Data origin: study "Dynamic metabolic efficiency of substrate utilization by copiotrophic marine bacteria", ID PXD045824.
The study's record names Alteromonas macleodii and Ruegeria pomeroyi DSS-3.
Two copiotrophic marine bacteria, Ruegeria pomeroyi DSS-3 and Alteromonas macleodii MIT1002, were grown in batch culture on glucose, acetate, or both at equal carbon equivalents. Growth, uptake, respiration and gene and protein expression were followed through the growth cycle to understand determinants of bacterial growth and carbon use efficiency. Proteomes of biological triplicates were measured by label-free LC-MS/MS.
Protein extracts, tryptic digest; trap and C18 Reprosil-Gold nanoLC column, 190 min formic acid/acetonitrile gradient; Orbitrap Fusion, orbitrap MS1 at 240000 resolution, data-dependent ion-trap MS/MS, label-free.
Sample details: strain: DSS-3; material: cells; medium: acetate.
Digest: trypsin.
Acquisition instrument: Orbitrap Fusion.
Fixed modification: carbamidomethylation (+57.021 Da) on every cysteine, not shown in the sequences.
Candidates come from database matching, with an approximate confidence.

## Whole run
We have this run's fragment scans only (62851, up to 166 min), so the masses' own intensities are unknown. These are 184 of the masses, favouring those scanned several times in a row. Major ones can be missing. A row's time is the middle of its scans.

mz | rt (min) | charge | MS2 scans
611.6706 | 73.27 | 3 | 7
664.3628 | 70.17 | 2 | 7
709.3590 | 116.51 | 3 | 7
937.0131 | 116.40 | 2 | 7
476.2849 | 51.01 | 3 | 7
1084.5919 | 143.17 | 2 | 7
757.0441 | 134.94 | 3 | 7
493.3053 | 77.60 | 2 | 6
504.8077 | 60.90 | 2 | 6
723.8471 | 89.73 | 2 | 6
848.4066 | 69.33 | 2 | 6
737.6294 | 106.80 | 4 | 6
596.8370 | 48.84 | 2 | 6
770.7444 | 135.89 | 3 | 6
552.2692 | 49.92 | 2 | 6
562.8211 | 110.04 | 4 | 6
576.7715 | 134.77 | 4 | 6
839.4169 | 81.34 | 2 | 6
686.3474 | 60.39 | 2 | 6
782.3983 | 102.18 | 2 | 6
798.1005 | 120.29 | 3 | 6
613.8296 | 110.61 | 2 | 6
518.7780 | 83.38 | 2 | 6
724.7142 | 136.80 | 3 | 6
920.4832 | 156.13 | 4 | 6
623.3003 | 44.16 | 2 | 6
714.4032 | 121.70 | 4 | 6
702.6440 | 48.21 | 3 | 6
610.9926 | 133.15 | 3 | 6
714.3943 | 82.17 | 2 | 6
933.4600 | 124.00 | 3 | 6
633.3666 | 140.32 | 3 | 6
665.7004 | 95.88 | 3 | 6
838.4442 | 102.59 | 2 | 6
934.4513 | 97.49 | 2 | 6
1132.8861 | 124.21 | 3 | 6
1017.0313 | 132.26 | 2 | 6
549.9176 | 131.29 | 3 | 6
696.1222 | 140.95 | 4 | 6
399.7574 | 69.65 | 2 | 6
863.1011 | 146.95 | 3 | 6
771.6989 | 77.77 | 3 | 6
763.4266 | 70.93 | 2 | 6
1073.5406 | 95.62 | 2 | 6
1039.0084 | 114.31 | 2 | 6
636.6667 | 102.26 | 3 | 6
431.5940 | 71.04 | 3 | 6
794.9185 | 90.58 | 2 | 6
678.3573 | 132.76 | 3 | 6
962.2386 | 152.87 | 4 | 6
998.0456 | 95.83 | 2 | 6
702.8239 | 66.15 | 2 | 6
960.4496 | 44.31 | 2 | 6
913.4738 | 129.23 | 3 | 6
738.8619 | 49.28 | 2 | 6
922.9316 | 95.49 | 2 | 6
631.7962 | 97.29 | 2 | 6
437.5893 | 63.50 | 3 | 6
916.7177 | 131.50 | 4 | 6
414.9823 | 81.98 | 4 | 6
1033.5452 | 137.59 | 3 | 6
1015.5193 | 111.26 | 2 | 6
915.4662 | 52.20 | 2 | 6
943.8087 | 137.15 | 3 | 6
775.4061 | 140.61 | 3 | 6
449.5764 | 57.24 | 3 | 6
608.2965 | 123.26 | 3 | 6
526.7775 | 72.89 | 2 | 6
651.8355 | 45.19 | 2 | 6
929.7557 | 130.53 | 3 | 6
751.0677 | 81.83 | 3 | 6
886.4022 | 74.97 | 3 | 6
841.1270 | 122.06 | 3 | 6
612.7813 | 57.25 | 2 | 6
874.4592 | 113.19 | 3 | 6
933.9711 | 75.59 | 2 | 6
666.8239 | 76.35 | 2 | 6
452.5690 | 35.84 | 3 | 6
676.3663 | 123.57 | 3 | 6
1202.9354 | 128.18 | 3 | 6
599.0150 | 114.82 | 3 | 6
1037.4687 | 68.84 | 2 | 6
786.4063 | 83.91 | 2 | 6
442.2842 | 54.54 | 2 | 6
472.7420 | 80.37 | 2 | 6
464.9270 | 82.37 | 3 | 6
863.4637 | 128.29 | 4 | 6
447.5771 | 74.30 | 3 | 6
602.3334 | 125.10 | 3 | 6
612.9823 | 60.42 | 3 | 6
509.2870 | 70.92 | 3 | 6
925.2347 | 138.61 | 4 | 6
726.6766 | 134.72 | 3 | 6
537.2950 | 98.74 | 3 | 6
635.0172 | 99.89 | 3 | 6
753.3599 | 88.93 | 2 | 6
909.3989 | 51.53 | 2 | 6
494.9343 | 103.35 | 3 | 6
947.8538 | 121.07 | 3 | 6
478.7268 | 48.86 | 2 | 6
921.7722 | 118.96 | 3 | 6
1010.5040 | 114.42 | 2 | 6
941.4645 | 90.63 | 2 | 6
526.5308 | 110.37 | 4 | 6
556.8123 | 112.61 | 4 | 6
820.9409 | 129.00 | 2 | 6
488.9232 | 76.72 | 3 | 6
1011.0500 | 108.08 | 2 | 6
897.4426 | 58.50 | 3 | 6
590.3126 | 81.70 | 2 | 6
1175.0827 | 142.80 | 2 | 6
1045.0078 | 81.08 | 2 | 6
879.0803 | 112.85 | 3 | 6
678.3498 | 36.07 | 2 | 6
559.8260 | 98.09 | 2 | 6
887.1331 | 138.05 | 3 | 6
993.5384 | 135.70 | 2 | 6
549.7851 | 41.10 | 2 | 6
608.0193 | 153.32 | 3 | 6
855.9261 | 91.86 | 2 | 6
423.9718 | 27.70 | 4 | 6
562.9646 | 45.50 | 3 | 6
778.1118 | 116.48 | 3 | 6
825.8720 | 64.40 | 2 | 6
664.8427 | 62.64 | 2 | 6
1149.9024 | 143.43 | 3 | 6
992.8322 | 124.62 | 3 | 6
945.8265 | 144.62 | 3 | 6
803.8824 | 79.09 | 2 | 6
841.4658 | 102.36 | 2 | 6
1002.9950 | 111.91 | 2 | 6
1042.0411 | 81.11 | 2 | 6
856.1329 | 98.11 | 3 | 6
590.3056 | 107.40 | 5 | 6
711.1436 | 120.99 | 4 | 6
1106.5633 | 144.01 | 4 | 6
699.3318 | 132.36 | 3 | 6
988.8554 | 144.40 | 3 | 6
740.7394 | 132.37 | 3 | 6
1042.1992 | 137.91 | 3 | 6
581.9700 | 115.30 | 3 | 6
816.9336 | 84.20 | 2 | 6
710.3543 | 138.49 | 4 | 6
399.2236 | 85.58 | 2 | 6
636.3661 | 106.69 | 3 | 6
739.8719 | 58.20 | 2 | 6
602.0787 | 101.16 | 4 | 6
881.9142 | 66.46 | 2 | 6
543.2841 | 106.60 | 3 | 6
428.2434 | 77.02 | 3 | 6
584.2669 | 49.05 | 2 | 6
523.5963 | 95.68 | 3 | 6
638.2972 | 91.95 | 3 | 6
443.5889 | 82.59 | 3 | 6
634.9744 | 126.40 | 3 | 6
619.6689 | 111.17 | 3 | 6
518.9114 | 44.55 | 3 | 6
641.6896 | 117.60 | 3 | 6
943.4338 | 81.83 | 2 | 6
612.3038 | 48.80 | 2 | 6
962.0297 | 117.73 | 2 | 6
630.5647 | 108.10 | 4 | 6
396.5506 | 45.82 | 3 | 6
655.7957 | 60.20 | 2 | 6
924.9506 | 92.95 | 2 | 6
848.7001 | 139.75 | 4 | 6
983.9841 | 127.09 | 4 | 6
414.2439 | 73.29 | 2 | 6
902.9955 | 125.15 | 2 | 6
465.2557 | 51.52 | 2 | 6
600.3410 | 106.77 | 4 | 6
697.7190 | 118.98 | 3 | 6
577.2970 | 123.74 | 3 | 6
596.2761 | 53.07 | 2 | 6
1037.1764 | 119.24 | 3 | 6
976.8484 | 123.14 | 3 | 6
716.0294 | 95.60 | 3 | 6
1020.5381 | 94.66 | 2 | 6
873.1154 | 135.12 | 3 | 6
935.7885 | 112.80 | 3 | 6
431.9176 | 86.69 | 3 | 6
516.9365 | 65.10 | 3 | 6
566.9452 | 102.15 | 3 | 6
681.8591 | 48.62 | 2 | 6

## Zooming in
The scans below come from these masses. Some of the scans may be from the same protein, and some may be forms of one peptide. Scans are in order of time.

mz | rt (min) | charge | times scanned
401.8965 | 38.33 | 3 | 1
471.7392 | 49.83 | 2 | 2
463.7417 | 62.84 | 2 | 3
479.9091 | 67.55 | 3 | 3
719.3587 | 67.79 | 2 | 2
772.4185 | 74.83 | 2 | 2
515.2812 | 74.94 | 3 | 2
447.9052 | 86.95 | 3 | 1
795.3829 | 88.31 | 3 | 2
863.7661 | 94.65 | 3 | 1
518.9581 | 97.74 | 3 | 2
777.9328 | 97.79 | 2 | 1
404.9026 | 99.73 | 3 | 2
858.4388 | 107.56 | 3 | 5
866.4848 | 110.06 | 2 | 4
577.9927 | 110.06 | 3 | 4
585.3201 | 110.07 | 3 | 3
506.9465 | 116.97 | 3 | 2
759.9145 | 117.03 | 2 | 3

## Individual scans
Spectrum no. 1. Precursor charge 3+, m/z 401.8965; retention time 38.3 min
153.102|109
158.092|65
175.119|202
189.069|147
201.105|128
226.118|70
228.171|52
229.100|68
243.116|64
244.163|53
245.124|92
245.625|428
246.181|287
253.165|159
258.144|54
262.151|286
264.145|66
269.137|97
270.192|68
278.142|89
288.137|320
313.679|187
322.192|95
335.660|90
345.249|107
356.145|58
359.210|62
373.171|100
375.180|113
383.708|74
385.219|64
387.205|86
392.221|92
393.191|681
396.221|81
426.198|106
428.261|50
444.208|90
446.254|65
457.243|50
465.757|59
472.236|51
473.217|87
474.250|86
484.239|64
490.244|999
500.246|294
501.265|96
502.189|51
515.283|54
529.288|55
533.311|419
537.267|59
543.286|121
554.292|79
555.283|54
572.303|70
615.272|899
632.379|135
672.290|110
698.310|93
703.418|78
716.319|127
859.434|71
Best hit: KEDKAVGMVVK
How sure: 99%
Other contenders: none in contention
Protein: Cysteine synthase B (cysK, Q5LR83)
Explained peaks:
246.181: y2
345.249: y3
533.311: y5
632.379: y6
703.418: y7
258.144: b2
373.171: b3
501.265: b4
572.303: b5
859.434: b8
529.288: b10++
228.171: y2-H2O
356.145: b3-NH3
484.239: b4-NH3
554.292: b5-H2O
278.142: b5-NH3++
396.221: parent-NH3+++
288.137: internal VGM
387.205: internal VGMV
444.208: internal EDKA
Probable co-eluting peptide: LRDDDTPMSR/3 at m/z 402.52, with y1 175.119, y2 262.151, b2 270.192, b3 385.219, y3 393.191, y4 490.244, b4 500.246, b5 615.272, b6 716.319

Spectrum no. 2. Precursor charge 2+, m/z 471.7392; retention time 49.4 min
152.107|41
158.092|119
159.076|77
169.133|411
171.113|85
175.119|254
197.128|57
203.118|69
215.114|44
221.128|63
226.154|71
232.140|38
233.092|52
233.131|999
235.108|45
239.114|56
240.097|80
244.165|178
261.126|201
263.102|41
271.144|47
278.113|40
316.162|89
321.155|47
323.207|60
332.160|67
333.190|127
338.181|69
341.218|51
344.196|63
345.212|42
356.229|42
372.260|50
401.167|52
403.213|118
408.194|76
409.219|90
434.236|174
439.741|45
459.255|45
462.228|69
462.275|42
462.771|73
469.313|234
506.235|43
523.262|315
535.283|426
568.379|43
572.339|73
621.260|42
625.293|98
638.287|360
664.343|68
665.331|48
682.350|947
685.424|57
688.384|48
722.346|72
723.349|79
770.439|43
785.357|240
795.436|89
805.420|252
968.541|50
Best hit: M[+15.9949]IFTTTGR
How sure: 99%
Other contenders: none in contention
Protein: Cysteine synthase B (cysK, Q5LR83)
Explained peaks:
175.119: y1
232.140: y2
333.190: y3
434.236: y4
535.283: y5
682.350: y6
795.436: y7
261.126: b2
408.194: b3
158.092: y1-NH3
215.114: y2-NH3
316.162: y3-NH3
664.343: y6-H2O
665.331: y6-NH3
197.128: b2-CH4SO
344.196: b3-CH4SO
233.131: a2
439.741: parent-CH4SO++
Probable co-eluting peptide: GTFDNAYR/2 at m/z 472.22, with b2 159.076, y2 338.181, y3 409.219, y4 523.262, y5 638.287, y6 785.357

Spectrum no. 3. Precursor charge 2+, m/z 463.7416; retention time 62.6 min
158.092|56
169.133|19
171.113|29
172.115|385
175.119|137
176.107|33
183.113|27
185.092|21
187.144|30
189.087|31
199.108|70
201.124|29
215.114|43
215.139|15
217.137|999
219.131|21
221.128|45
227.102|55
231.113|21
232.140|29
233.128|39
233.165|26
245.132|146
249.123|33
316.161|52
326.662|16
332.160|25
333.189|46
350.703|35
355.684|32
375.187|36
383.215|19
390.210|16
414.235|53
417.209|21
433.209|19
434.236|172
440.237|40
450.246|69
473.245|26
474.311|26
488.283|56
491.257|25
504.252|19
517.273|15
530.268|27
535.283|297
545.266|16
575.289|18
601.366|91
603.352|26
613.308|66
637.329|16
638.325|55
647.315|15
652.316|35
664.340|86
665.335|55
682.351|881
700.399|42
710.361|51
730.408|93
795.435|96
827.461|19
Relative to scan 2, this peptide measures about 16.00 Da lighter. Recurring here: that scan's y1, y2, y3, y4, y5, y6 and y7. Moved by the same mass: that scan's b2 to 245.132.
Best hit: MIFTTTGR
How sure: 99%
Other contenders: none in contention
Protein: Cysteine synthase B (cysK, Q5LR83)
Explained peaks:
175.119: y1
232.140: y2
333.189: y3
434.236: y4
535.283: y5
682.351: y6
795.435: y7
245.132: b2
158.092: y1-NH3
215.114: y2-NH3
316.161: y3-NH3
417.209: y4-NH3
517.273: y5-H2O
664.340: y6-H2O
217.137: a2
221.128: internal FT-CO
231.113: internal FT-H2O
249.123: internal FT

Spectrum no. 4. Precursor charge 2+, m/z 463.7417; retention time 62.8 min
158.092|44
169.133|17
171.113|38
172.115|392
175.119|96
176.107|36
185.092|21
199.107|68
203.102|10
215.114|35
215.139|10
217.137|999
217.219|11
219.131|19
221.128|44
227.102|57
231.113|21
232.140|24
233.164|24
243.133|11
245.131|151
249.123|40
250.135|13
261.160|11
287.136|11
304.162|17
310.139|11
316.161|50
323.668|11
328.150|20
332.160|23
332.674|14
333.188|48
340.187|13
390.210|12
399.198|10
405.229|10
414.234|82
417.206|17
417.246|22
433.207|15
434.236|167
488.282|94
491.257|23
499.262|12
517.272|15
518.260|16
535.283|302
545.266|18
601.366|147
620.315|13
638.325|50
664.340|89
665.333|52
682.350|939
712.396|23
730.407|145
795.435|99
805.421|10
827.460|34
Same precursor as scan 3 and at about the same time. Shared peaks include scan 3's b2, y1, y2, y3, y4, y5, y6 and y7.
Best hit: MIFTTTGR
How sure: 99%
Other contenders: none in contention
Protein: Cysteine synthase B (cysK, Q5LR83)
Explained peaks:
175.119: y1
232.140: y2
333.188: y3
434.236: y4
535.283: y5
682.350: y6
795.435: y7
245.131: b2
158.092: y1-NH3
215.114: y2-NH3
316.161: y3-NH3
417.206: y4-NH3
517.272: y5-H2O
518.260: y5-NH3
664.340: y6-H2O
332.674: y6-H2O++
217.137: a2
185.092: internal TT-H2O
203.102: internal TT
221.128: internal FT-CO
231.113: internal FT-H2O
233.164: internal IF-CO
249.123: internal FT
261.160: internal IF

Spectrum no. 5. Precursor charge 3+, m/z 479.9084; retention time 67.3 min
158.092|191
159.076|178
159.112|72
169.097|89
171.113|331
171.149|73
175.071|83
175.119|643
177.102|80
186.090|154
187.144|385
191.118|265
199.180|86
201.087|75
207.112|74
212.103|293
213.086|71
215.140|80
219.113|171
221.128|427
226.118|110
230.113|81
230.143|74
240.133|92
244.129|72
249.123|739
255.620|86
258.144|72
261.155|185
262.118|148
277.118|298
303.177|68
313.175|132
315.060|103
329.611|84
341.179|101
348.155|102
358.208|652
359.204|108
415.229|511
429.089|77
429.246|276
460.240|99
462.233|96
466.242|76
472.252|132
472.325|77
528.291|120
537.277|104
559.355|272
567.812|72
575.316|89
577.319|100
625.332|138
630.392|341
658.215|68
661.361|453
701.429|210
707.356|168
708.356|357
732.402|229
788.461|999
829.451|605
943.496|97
Best hit: FEAFNPAGSVKDR
How sure: 99%
Other contenders: none in contention
Protein: Cysteine synthase B (cysK, Q5LR83)
Explained peaks:
175.119: y1
661.361: y6
732.402: y7
829.451: y8
415.229: y8++
943.496: y9
472.252: y9++
277.118: b2
348.155: b3
158.092: y1-NH3
537.277: y10-NH3++
249.123: a2
226.118: internal PAG
244.129: internal GSV

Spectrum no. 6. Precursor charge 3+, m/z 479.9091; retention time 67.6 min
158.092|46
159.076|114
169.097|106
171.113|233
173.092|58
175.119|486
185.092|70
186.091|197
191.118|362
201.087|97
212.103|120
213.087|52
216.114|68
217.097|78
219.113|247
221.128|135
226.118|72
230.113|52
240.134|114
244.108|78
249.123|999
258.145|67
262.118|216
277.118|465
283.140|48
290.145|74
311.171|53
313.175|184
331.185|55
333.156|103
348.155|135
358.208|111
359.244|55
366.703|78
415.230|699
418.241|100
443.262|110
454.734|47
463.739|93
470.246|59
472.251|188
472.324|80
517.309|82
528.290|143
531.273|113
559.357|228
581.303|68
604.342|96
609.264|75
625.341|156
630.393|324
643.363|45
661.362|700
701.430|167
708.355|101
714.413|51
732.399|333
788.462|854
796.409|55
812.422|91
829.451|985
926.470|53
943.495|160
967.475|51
The same precursor as scan 5 and at about the same time. Recurring here: scan 5's b3, y1, y6, y7, y8, y8++, y9 and y9++.
Best hit: FEAFNPAGSVKDR
How sure: 99%
Other contenders: none in contention
Protein: Cysteine synthase B (cysK, Q5LR83)
Explained peaks:
175.119: y1
290.145: y2
418.241: y3
517.309: y4
604.342: y5
661.362: y6
331.185: y6++
732.399: y7
366.703: y7++
829.451: y8
415.230: y8++
943.495: y9
472.251: y9++
581.303: y11++
277.118: b2
348.155: b3
609.264: b5
158.092: y1-NH3
812.422: y8-NH3
926.470: y9-NH3
463.739: y9-NH3++
249.123: a2
169.097: internal PA
173.092: internal EA-CO
191.118: internal AF-CO
201.087: internal EA
212.103: internal NP
219.113: internal AF
226.118: internal PAG
262.118: internal FN
283.140: internal NPA
333.156: internal AFN

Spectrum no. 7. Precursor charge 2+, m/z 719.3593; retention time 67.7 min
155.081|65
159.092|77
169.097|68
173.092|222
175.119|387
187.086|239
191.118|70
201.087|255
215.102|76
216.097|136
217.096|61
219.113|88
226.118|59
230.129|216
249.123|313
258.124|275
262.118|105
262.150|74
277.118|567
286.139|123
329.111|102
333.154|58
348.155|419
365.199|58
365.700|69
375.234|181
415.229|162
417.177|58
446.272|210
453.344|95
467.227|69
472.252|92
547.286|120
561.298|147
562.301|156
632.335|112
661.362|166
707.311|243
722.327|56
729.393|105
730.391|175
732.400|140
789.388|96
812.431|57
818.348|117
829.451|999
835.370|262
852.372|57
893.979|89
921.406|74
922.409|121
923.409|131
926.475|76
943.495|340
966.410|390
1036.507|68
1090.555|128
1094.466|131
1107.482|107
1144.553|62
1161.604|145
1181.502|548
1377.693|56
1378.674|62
The same neutral mass as scan 5, at another charge and at about the same time. Recurring here: scan 5's b3, y1, y6, y7, y8, y8++, y9 and y9++.
Best hit: FEAFNPAGSVKDR
How sure: 99%
Other contenders: none in contention
Protein: Cysteine synthase B (cysK, Q5LR83)
Explained peaks:
175.119: y1
661.362: y6
732.400: y7
829.451: y8
415.229: y8++
943.495: y9
472.252: y9++
1090.555: y10
1161.604: y11
277.118: b2
348.155: b3
921.406: b9
812.431: y8-NH3
926.475: y9-NH3
249.123: a2
216.097: internal AGS
226.118: internal PAG
333.154: internal AFN
Probable co-eluting peptide: AWSQMQCGDLSR/2 at m/z 719.81, with b2 258.124, y2 262.150, y3 375.234, y5 547.286, y6 707.311, y7 835.370, y8 966.410, y9 1094.466, y10 1181.502

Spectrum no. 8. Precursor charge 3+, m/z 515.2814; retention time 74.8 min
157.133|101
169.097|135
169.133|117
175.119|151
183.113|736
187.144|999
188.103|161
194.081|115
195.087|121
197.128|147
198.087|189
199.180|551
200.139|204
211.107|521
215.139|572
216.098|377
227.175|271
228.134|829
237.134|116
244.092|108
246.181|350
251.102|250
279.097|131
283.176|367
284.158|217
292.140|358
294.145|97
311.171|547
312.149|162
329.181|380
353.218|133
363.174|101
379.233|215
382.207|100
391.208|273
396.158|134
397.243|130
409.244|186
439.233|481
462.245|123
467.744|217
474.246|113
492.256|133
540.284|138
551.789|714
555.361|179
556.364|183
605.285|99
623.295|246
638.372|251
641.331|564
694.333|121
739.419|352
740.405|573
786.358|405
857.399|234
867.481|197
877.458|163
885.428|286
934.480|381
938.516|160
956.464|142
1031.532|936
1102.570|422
Best hit: LNTIAPGHVTMYVK
How sure: 99%
Other contenders: none in contention
Protein: Cysteine synthase B (cysK, Q5LR83)
Explained peaks:
246.181: y2
409.244: y3
540.284: y4
641.331: y5
740.405: y6
877.458: y7
439.233: y7++
934.480: y8
467.744: y8++
1031.532: y9
1102.570: y10
551.789: y10++
228.134: b2
329.181: b3
211.107: b2-NH3
311.171: b3-H2O
200.139: a2
169.097: internal AP
187.144: internal TI-CO
188.103: internal NT-CO
195.087: internal GH
197.128: internal TI-H2O
198.087: internal NT-H2O
215.139: internal TI
216.098: internal NT
237.134: internal HV
292.140: internal PGH
363.174: internal APGH
391.208: internal PGHV
396.158: internal TMY
492.256: internal PGHVT
623.295: internal PGHVTM

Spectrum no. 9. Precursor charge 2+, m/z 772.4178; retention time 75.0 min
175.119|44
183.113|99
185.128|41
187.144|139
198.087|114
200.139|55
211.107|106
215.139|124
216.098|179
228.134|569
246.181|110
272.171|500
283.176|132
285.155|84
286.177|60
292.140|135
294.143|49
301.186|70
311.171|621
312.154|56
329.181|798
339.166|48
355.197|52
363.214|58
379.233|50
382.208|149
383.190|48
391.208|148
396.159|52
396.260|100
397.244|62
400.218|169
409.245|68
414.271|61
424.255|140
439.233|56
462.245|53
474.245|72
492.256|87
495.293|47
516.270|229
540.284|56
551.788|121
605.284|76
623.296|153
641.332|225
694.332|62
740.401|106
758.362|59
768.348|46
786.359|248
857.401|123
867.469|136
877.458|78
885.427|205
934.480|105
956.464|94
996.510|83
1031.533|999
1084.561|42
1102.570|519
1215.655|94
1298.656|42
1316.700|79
Same neutral mass as scan 8, at another charge and at about the same time. Shared peaks include that scan's y5, y6, y7, y7++, y8, y9, y10 and y10++.
Best hit: LNTIAPGHVTMYVK
How sure: 99%
Other contenders: none in contention
Protein: Cysteine synthase B (cysK, Q5LR83)
Explained peaks:
246.181: y2
409.245: y3
540.284: y4
641.332: y5
740.401: y6
877.458: y7
439.233: y7++
934.480: y8
1031.533: y9
516.270: y9++
1102.570: y10
551.788: y10++
1215.655: y11
1316.700: y12
228.134: b2
329.181: b3
1298.656: b12
1084.561: y10-H2O
211.107: b2-NH3
311.171: b3-H2O
312.154: b3-NH3
424.255: b4-H2O
495.293: b5-H2O
200.139: a2
301.186: a3
185.128: internal IA
187.144: internal TI-CO
198.087: internal NT-H2O
215.139: internal TI
216.098: internal NT
286.177: internal TIA
292.140: internal PGH
391.208: internal PGHV
396.159: internal TMY
400.218: internal NTIA
492.256: internal PGHVT
623.296: internal PGHVTM

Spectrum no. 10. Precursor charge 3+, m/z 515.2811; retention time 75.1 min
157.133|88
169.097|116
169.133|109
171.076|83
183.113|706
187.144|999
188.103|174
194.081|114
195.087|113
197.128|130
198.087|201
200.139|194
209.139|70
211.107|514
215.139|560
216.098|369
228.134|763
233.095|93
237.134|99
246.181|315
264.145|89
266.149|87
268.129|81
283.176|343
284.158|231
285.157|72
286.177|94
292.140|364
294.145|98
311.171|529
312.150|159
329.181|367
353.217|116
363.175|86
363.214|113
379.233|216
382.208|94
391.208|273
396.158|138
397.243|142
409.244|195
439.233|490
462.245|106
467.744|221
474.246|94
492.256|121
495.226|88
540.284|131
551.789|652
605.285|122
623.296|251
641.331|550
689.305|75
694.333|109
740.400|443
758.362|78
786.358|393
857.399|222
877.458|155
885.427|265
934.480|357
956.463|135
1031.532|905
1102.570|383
Same neutral mass as scan 9, at another charge and at about the same time. Recurring here: that scan's y5, y6, y7, y7++, y8, y9, y10 and y10++.
Best hit: LNTIAPGHVTMYVK
How sure: 99%
Other contenders: none in contention
Protein: Cysteine synthase B (cysK, Q5LR83)
Explained peaks:
246.181: y2
409.244: y3
540.284: y4
641.331: y5
740.400: y6
877.458: y7
439.233: y7++
934.480: y8
467.744: y8++
1031.532: y9
1102.570: y10
551.789: y10++
228.134: b2
329.181: b3
211.107: b2-NH3
311.171: b3-H2O
200.139: a2
169.097: internal AP
187.144: internal TI-CO
188.103: internal NT-CO
195.087: internal GH
197.128: internal TI-H2O
198.087: internal NT-H2O
209.139: internal HV-CO
215.139: internal TI
216.098: internal NT
233.095: internal TM
237.134: internal HV
286.177: internal TIA
292.140: internal PGH
363.175: internal APGH
391.208: internal PGHV
396.158: internal TMY
492.256: internal PGHVT
495.226: internal VTMY
623.296: internal PGHVTM

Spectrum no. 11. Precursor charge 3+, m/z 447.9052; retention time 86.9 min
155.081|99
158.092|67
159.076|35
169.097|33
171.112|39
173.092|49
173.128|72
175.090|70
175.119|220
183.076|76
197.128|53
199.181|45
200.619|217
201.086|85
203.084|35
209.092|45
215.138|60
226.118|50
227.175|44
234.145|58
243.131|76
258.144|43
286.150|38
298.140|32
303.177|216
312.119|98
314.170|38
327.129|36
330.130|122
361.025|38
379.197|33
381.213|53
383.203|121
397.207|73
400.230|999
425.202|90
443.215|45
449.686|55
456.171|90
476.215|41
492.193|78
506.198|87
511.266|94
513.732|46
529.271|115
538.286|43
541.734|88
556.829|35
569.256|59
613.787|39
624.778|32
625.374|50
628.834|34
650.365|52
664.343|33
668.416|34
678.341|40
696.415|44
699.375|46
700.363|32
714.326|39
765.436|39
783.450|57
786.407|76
Best hit: EAEILSGLEPGAR
How sure: 99%
Other contenders: none in contention
Protein: Efflux transporter, RND family, MFP subunit (SPO1497, Q5LTB7)
Explained peaks:
175.119: y1
303.177: y3
400.230: y4
200.619: y4++
529.271: y5
699.375: y7
786.407: y8
381.213: y11+++
201.086: b2
330.130: b3
443.215: b4
158.092: y1-NH3
286.150: y3-NH3
383.203: y4-NH3
511.266: y5-H2O
183.076: b2-H2O
312.119: b3-H2O
425.202: b4-H2O
538.286: b5-H2O
173.092: a2
155.081: internal PG
171.112: internal GL
199.181: internal IL-CO
215.138: internal EI-CO
226.118: internal PGA
227.175: internal IL
243.131: internal EI
258.144: internal LSG
314.170: internal AEI
397.207: internal GLEP

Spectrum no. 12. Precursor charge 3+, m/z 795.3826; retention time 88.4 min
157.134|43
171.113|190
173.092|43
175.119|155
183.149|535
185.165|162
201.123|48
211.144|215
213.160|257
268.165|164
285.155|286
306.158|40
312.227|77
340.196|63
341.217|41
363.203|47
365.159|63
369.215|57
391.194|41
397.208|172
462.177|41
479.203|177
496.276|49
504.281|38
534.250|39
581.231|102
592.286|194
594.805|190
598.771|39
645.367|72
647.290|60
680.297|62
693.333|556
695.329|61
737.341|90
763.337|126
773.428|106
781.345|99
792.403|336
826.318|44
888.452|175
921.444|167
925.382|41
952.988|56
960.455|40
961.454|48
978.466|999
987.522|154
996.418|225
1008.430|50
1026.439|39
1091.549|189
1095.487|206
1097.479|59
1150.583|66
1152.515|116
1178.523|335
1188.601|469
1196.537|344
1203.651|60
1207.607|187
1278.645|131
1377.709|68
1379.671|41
Best hit: no peptide assigned
Part of the spectrum fits: LVVAGYVDQGGSGIVR/2 at m/z 795.44, with y1 175.119, b2 213.160, b3 312.227, y7 645.367, y8 773.428, y9 888.452, y10 987.522, y11 1150.583, y12 1207.607, y13 1278.645, y14 1377.709

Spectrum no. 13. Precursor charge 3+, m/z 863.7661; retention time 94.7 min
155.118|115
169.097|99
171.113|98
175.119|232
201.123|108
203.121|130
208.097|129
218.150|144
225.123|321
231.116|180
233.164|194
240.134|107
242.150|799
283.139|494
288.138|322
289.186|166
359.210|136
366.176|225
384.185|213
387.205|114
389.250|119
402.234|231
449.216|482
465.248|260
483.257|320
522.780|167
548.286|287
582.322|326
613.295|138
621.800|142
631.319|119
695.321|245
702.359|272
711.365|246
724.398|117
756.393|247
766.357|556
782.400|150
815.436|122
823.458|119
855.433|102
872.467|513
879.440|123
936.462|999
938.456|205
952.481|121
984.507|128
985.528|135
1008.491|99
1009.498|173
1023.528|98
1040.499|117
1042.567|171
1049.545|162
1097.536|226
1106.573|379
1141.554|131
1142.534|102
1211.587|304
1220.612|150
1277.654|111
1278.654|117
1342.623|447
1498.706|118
Best hit: LQPGQTVVEATSGNTGIGLAM[+15.9949]VCAAK
How sure: 90%
Other contenders: none in contention
Protein: Cysteine synthase B (cysK, Q5LR83)
Explained peaks:
218.150: y2
289.186: y3
449.216: y4
548.286: y5
695.321: y6
766.357: y7
879.440: y8
936.462: y9
1049.545: y10
1106.573: y11
1097.536: y22++
242.150: b2
724.398: b7
823.458: b8
201.123: y2-NH3
631.319: y6-CH4SO
702.359: y7-CH4SO
872.467: y9-CH4SO
1042.567: y11-CH4SO
225.123: b2-NH3
283.139: internal QPG
384.185: internal PGQT
483.257: internal PGQTV
582.322: internal PGQTVV

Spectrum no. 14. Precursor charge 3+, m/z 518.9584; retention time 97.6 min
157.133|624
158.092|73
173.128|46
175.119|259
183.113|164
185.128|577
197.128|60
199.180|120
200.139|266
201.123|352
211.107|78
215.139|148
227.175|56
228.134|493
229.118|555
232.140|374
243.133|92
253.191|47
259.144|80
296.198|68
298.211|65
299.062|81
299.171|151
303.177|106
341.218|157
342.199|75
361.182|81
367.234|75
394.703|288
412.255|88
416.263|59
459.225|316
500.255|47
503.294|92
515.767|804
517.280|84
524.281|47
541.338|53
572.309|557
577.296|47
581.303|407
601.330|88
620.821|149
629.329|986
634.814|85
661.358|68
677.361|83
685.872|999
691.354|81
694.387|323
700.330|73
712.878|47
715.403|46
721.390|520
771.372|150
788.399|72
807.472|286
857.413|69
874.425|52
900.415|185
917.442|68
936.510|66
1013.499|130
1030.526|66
Best hit: LALNIIEAAEREGR
How sure: 99%
Other contenders: none in contention
Protein: Cysteine synthase B (cysK, Q5LR83)
Explained peaks:
175.119: y1
232.140: y2
361.182: y3
517.280: y4
259.144: y4++
788.399: y7
394.703: y7++
917.442: y8
459.225: y8++
1030.526: y9
515.767: y9++
572.309: y10++
629.329: y11++
685.872: y12++
721.390: y13++
185.128: b2
298.211: b3
412.255: b4
158.092: y1-NH3
500.255: y4-NH3
700.330: y6-NH3
771.372: y7-NH3
900.415: y8-NH3
1013.499: y9-NH3
620.821: y11-NH3++
677.361: y12-NH3++
712.878: y13-NH3++
157.133: a2
199.180: internal II-CO
200.139: internal LN-CO
215.139: internal IE-CO
227.175: internal II
228.134: internal LN
243.133: internal IE
299.171: internal ALN
341.218: internal LNI

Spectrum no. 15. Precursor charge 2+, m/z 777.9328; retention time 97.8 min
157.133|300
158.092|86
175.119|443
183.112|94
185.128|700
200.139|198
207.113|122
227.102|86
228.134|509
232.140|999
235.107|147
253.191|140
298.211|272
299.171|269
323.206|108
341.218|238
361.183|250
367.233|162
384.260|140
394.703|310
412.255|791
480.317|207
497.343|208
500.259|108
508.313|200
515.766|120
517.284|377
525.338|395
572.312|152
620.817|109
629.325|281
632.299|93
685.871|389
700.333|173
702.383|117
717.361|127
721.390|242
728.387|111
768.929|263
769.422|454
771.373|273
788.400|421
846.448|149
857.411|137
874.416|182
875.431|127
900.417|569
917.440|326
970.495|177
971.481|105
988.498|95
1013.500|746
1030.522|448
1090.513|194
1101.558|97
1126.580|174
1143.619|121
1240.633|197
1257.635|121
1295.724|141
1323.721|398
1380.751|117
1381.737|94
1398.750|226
Same neutral mass as scan 14, in a different charge state and at about the same time. The peaks in common include that scan's y7++, y8, y9, y9++, y10++, y11++, y12++ and y13++.
Best hit: LALNIIEAAEREGR
How sure: 99%
Other contenders: none in contention
Protein: Cysteine synthase B (cysK, Q5LR83)
Explained peaks:
175.119: y1
232.140: y2
361.183: y3
517.284: y4
717.361: y6
788.400: y7
394.703: y7++
917.440: y8
1030.522: y9
515.766: y9++
1143.619: y10
572.312: y10++
629.325: y11++
685.871: y12++
721.390: y13++
185.128: b2
298.211: b3
412.255: b4
525.338: b5
1323.721: b12
1380.751: b13
158.092: y1-NH3
500.259: y4-NH3
700.333: y6-NH3
771.373: y7-NH3
900.417: y8-NH3
1013.500: y9-NH3
1126.580: y10-NH3
1240.633: y11-NH3
620.817: y11-NH3++
508.313: b5-NH3
157.133: a2
384.260: a4
497.343: a5
1295.724: a12
768.929: parent-H2O++
769.422: parent-NH3++
200.139: internal LN-CO
228.134: internal LN
299.171: internal ALN
341.218: internal LNI

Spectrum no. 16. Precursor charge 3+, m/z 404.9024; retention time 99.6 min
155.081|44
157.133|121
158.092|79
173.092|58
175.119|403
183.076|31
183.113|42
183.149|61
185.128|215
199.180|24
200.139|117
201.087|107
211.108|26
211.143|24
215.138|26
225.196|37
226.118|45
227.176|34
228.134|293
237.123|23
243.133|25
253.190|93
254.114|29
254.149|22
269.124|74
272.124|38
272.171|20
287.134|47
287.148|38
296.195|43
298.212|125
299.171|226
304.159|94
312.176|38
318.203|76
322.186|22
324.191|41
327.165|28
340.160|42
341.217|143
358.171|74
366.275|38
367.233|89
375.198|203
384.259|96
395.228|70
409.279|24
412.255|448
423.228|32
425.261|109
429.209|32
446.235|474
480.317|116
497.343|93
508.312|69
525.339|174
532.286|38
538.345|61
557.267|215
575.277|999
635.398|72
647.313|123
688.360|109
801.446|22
Compared with scan 15, the neutral mass is about 342.17 Da lighter. Shared peaks include that scan's b2, b3, b4, b5 and y1. Moved by the same mass: scan 15's y6 to 375.198 (y3 here), y7 to 446.235 (y4 here), y8 to 575.277 (y5 here), y9 to 688.360 (y6 here), y10 to 801.446 (y7 here).
Best hit: LALNIIEAAER
How sure: 99%
Other contenders: none in contention
Protein: Cysteine synthase B (cysK, Q5LR83)
Explained peaks:
175.119: y1
304.159: y2
375.198: y3
446.235: y4
575.277: y5
688.360: y6
801.446: y7
185.128: b2
298.212: b3
412.255: b4
525.339: b5
158.092: y1-NH3
287.134: y2-NH3
358.171: y3-NH3
429.209: y4-NH3
557.267: y5-H2O
395.228: b4-NH3
508.312: b5-NH3
157.133: a2
384.259: a4
497.343: a5
173.092: internal EA-CO
183.076: internal EA-H2O
199.180: internal II-CO
200.139: internal LN-CO
201.087: internal EA
215.138: internal IE-CO
227.176: internal II
228.134: internal LN
243.133: internal IE
254.114: internal EAA-H2O
272.124: internal EAA
299.171: internal ALN
341.217: internal LNI

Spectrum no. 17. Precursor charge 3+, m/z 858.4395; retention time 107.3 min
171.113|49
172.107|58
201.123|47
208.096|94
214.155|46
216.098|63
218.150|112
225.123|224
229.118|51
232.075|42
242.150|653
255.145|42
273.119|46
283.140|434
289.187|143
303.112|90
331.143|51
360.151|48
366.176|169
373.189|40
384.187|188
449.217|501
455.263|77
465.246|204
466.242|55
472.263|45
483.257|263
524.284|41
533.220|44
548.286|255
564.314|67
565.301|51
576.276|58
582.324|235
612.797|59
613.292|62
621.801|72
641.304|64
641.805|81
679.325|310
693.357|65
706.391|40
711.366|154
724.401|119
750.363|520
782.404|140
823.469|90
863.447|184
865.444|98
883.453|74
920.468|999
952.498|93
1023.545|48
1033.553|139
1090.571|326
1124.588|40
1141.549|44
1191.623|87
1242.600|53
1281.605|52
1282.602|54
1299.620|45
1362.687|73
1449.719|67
Compared with scan 13, the neutral mass is about 15.98 Da lighter. Shared peaks include scan 13's b2, b7, b8, y2, y3, y4 and y5. Moved by the same mass: scan 13's y6 to 679.325, y7 to 750.363, y8 to 863.447, y9 to 920.468, y10 to 1033.553.
Best hit: LQPGQTVVEATSGNTGIGLAMVCAAK
How sure: 99%
Other contenders: none in contention
Protein: Cysteine synthase B (cysK, Q5LR83)
Explained peaks:
218.150: y2
289.187: y3
449.217: y4
548.286: y5
679.325: y6
750.363: y7
863.447: y8
920.468: y9
1033.553: y10
1090.571: y11
1191.623: y12
1362.687: y14
1449.719: y15
242.150: b2
524.284: b5
724.401: b7
823.469: b8
1023.545: b10
1124.588: b11
201.123: y2-NH3
225.123: b2-NH3
706.391: b7-H2O
214.155: a2
171.113: internal GI
216.098: internal NT
229.118: internal VE
232.075: internal CA
273.119: internal GNT
283.140: internal QPG
303.112: internal CAA
331.143: internal VCA
360.151: internal TSGN
373.189: internal GLAM
384.187: internal PGQT
483.257: internal PGQTV
582.324: internal PGQTVV

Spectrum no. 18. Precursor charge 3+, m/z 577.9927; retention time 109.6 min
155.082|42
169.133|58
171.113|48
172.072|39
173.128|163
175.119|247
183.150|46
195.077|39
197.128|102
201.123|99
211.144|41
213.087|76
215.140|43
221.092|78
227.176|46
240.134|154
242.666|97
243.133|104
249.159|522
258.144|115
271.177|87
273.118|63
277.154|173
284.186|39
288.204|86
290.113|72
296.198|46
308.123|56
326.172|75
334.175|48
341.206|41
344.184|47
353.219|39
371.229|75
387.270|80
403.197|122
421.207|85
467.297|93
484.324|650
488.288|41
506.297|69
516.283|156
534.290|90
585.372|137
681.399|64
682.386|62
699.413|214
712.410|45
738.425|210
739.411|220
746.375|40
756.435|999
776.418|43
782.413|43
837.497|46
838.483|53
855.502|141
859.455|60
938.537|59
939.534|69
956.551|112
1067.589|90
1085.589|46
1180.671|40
Best hit: LYGSILETVGNTPVIR
How sure: 99%
Other contenders: none in contention
Protein: Cysteine synthase B (cysK, Q5LR83)
Explained peaks:
175.119: y1
288.204: y2
387.270: y3
484.324: y4
242.666: y4++
585.372: y5
699.413: y6
756.435: y7
855.502: y8
956.551: y9
1085.589: y10
277.154: b2
334.175: b3
421.207: b4
534.290: b5
776.418: b7
271.177: y2-NH3
467.297: y4-NH3
284.186: y5-H2O++
681.399: y6-H2O
682.386: y6-NH3
341.206: y6-H2O++
738.425: y7-H2O
739.411: y7-NH3
837.497: y8-H2O
838.483: y8-NH3
938.537: y9-H2O
1067.589: y10-H2O
1180.671: y11-H2O
403.197: b4-H2O
516.283: b5-H2O
859.455: b8-H2O
249.159: a2
506.297: a5
169.133: internal PV-CO
172.072: internal GN
173.128: internal SI-CO
197.128: internal PV
201.123: internal SI
215.140: internal LE-CO
221.092: internal YG
227.176: internal IL
240.134: internal GSI-H2O
243.133: internal LE
258.144: internal GSI
273.118: internal GNT
290.113: internal YGS-H2O
308.123: internal YGS
326.172: internal LET-H2O
344.184: internal LET
371.229: internal GSIL
939.534: y9-H2O iso1

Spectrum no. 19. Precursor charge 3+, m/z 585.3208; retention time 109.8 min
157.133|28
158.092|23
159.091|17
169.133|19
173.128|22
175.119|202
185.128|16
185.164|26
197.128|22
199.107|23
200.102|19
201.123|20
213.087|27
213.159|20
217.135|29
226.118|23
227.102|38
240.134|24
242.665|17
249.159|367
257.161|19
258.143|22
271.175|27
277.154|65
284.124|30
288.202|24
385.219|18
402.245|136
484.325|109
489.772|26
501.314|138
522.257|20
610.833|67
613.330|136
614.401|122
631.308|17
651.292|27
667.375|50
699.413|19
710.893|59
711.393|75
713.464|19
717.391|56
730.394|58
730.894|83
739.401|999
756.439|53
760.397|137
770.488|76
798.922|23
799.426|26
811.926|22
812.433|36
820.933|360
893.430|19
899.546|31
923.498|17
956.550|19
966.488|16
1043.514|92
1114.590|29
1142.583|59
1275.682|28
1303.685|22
Relative to scan 18, the neutral mass is about 21.98 Da heavier. Shared peaks include scan 18's b2, y1, y2, y4, y4++, y6, y7 and y9.
Best hit: LYGSILETVGNTPVIR with a sodium ion in place of a proton (+21.982 Da) (unlocalised)
How sure: 90%
Other contenders: none in contention
Protein: Cysteine synthase B (cysK, Q5LR83)
Explained peaks:
175.119: y1
288.202: y2
484.325: y4
242.665: y4++
699.413: y6
756.439: y7
956.550: y9
610.833: y11++
667.375: y12++
710.893: y13++
739.401: y14++
820.933: y15++
277.154: b2
158.092: y1-NH3
271.175: y2-NH3
730.394: y14-H2O++
730.894: y14-NH3++
811.926: y15-H2O++
249.159: a2
169.133: internal PV-CO
173.128: internal SI-CO
185.164: internal VI-CO
197.128: internal PV
199.107: internal TP
201.123: internal SI
213.159: internal VI
240.134: internal GSI-H2O
258.143: internal GSI
711.393: y13++ iso1
812.433: y15-H2O++ iso1

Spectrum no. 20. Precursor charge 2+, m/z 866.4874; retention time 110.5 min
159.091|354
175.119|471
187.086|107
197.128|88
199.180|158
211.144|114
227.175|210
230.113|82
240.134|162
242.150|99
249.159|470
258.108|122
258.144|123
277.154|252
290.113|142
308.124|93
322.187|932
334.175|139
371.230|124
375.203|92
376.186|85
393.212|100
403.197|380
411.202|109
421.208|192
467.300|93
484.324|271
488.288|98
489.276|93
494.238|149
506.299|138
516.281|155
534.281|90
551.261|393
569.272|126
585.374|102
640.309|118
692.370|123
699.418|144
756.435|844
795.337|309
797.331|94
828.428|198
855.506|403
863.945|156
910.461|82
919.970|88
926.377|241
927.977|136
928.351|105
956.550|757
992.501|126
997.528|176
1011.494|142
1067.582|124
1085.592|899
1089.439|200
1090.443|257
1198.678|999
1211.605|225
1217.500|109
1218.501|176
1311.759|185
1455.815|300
Same neutral mass as scan 18, in a different charge state. The peaks in common include that scan's y1, y4, y5, y6, y7, y8, y9 and y10.
Best hit: LYGSILETVGNTPVIR
How sure: 99%
Other contenders: none in contention
Protein: Cysteine synthase B (cysK, Q5LR83)
Explained peaks:
175.119: y1
484.324: y4
585.374: y5
699.418: y6
756.435: y7
855.506: y8
956.550: y9
1085.592: y10
1198.678: y11
1311.759: y12
1455.815: y14
277.154: b2
334.175: b3
421.208: b4
467.300: y4-NH3
1067.582: y10-H2O
403.197: b4-H2O
516.281: b5-H2O
249.159: a2
393.212: a4
197.128: internal PV
199.180: internal IL-CO
227.175: internal IL
240.134: internal GSI-H2O
258.144: internal GSI
290.113: internal YGS-H2O
308.124: internal YGS
371.230: internal GSIL

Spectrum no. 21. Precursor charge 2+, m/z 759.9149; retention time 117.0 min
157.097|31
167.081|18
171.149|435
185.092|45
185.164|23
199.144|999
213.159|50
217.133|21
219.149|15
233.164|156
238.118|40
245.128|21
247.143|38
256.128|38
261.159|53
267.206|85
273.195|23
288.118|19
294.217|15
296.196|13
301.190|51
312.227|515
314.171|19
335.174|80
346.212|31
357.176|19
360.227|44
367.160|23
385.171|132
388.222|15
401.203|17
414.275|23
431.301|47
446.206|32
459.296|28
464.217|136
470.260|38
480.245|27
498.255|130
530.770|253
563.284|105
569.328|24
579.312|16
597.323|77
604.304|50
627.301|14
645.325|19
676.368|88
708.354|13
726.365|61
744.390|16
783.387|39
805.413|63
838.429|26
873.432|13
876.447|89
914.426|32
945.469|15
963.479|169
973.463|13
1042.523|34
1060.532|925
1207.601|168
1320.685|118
Best hit: VVLFPSAELVEGMK
How sure: 99%
Other contenders: none in contention
Protein: Efflux transporter, RND family, MFP subunit (SPO1497, Q5LTB7)
Explained peaks:
335.174: y3
464.217: y4
563.284: y5
676.368: y6
805.413: y7
876.447: y8
963.479: y9
1060.532: y10
530.770: y10++
1207.601: y11
604.304: y11++
1320.685: y12
199.144: b2
312.227: b3
459.296: b4
446.206: y4-H2O
945.469: y9-H2O
1042.523: y10-H2O
294.217: b3-H2O
171.149: a2
431.301: a4
157.097: internal PS-CO
167.081: internal PS-H2O
185.092: internal PS
185.164: internal VL-CO
213.159: internal VL
217.133: internal FP-CO
233.164: internal LF-CO
238.118: internal PSA-H2O
245.128: internal FP
256.128: internal PSA
261.159: internal LF
288.118: internal SAE
314.171: internal AEL
360.227: internal VLF
385.171: internal PSAE
401.203: internal SAEL
498.255: internal PSAEL
597.323: internal PSAELV

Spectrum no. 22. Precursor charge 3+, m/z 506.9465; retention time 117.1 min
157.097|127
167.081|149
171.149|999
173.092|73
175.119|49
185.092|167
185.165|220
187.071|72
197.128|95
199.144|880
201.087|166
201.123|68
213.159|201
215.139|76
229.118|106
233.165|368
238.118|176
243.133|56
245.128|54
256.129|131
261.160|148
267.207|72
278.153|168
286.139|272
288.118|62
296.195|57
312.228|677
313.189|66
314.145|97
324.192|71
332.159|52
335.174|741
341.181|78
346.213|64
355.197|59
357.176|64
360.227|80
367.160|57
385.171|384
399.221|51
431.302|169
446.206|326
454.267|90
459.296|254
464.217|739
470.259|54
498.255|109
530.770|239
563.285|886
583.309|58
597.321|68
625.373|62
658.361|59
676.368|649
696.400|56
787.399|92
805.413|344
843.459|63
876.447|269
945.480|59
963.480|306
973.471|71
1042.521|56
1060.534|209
The same neutral mass as scan 21, at another charge and at about the same time. Shared peaks include scan 21's y4, y5, y6, y7, y8, y9, y10 and y10++.
Best hit: VVLFPSAELVEGMK
How sure: 99%
Other contenders: none in contention
Protein: Efflux transporter, RND family, MFP subunit (SPO1497, Q5LTB7)
Explained peaks:
278.153: y2
335.174: y3
464.217: y4
563.285: y5
676.368: y6
805.413: y7
876.447: y8
963.480: y9
1060.534: y10
530.770: y10++
199.144: b2
312.228: b3
459.296: b4
843.459: b8
446.206: y4-H2O
658.361: y6-H2O
787.399: y7-H2O
1042.521: y10-H2O
625.373: b6-H2O
696.400: b7-H2O
171.149: a2
431.302: a4
157.097: internal PS-CO
167.081: internal PS-H2O
173.092: internal AE-CO
185.092: internal PS
185.165: internal VL-CO
187.071: internal EG
201.087: internal AE
201.123: internal VE-CO
213.159: internal VL
215.139: internal EL-CO
229.118: internal VE
233.165: internal LF-CO
238.118: internal PSA-H2O
243.133: internal EL
245.128: internal FP
256.129: internal PSA
261.160: internal LF
286.139: internal VEG
288.118: internal SAE
332.159: internal FPS
360.227: internal VLF
385.171: internal PSAE
399.221: internal LVEG
498.255: internal PSAEL
597.321: internal PSAELV

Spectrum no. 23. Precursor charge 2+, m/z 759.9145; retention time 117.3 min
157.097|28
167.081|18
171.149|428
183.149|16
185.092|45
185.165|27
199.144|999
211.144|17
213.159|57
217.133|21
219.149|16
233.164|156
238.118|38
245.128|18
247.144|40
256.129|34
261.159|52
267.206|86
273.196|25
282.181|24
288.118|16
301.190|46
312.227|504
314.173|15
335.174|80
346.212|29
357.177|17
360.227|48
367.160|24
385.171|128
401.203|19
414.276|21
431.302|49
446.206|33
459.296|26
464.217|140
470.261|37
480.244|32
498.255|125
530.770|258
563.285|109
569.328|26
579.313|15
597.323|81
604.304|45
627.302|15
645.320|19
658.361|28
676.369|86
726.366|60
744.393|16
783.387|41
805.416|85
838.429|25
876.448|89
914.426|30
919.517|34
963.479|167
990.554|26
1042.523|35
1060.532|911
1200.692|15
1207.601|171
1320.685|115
Same precursor as scan 21 and at about the same time. Recurring here: that scan's y7, y8, y9, y10, y10++, y11, y11++ and y12.
Best hit: VVLFPSAELVEGMK
How sure: 99%
Other contenders: none in contention
Protein: Efflux transporter, RND family, MFP subunit (SPO1497, Q5LTB7)
Explained peaks:
335.174: y3
464.217: y4
563.285: y5
676.369: y6
805.416: y7
876.448: y8
963.479: y9
1060.532: y10
530.770: y10++
1207.601: y11
604.304: y11++
1320.685: y12
199.144: b2
312.227: b3
459.296: b4
446.206: y4-H2O
658.361: y6-H2O
1042.523: y10-H2O
171.149: a2
431.302: a4
157.097: internal PS-CO
167.081: internal PS-H2O
185.092: internal PS
185.165: internal VL-CO
213.159: internal VL
217.133: internal FP-CO
233.164: internal LF-CO
238.118: internal PSA-H2O
245.128: internal FP
256.129: internal PSA
261.159: internal LF
288.118: internal SAE
314.173: internal AEL
360.227: internal VLF
385.171: internal PSAE
401.203: internal SAEL
498.255: internal PSAEL
597.323: internal PSAELV

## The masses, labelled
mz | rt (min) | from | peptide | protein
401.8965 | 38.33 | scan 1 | KEDKAVGMVVK | cysK
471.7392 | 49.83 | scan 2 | M[+15.9949]IFTTTGR | cysK
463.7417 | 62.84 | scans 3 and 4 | MIFTTTGR | cysK
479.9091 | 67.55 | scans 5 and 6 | FEAFNPAGSVKDR | cysK
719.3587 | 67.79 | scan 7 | FEAFNPAGSVKDR | cysK
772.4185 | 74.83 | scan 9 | LNTIAPGHVTMYVK | cysK
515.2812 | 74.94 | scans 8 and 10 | LNTIAPGHVTMYVK | cysK
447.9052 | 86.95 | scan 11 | EAEILSGLEPGAR | Efflux transporter, RND family, MFP subunit (Q5LTB7)
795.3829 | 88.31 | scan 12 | unknown | -
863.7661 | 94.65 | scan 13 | LQPGQTVVEATSGNTGIGLAM[+15.9949]VCAAK | cysK
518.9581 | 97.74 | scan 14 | LALNIIEAAEREGR | cysK
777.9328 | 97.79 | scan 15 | LALNIIEAAEREGR | cysK
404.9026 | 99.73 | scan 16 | LALNIIEAAER | cysK
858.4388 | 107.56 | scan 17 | LQPGQTVVEATSGNTGIGLAMVCAAK | cysK
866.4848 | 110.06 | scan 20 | LYGSILETVGNTPVIR | cysK
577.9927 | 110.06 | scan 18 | LYGSILETVGNTPVIR | cysK
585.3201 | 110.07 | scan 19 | LYGSILETVGNTPVIR plus a sodium ion in place of a proton (+21.982 Da), site not determined | cysK
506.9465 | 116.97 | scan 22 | VVLFPSAELVEGMK | Efflux transporter, RND family, MFP subunit (Q5LTB7)
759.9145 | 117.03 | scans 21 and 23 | VVLFPSAELVEGMK | Efflux transporter, RND family, MFP subunit (Q5LTB7)

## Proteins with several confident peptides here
- Scans 1, 2, 3, 4, 5, 6, 7, 8, 9, 10, 13, 14, 15, 16, 17, 18, 19 and 20: 8 peptides of Cysteine synthase B (cysK, Q5LR83). These scans cover residues 1-8, 11-93 and 125-135 of its 354 residues.
- Scans 11, 21, 22 and 23: 2 peptides of Efflux transporter, RND family, MFP subunit (SPO1497, Q5LTB7). These scans cover residues 383-409 of its 416 residues.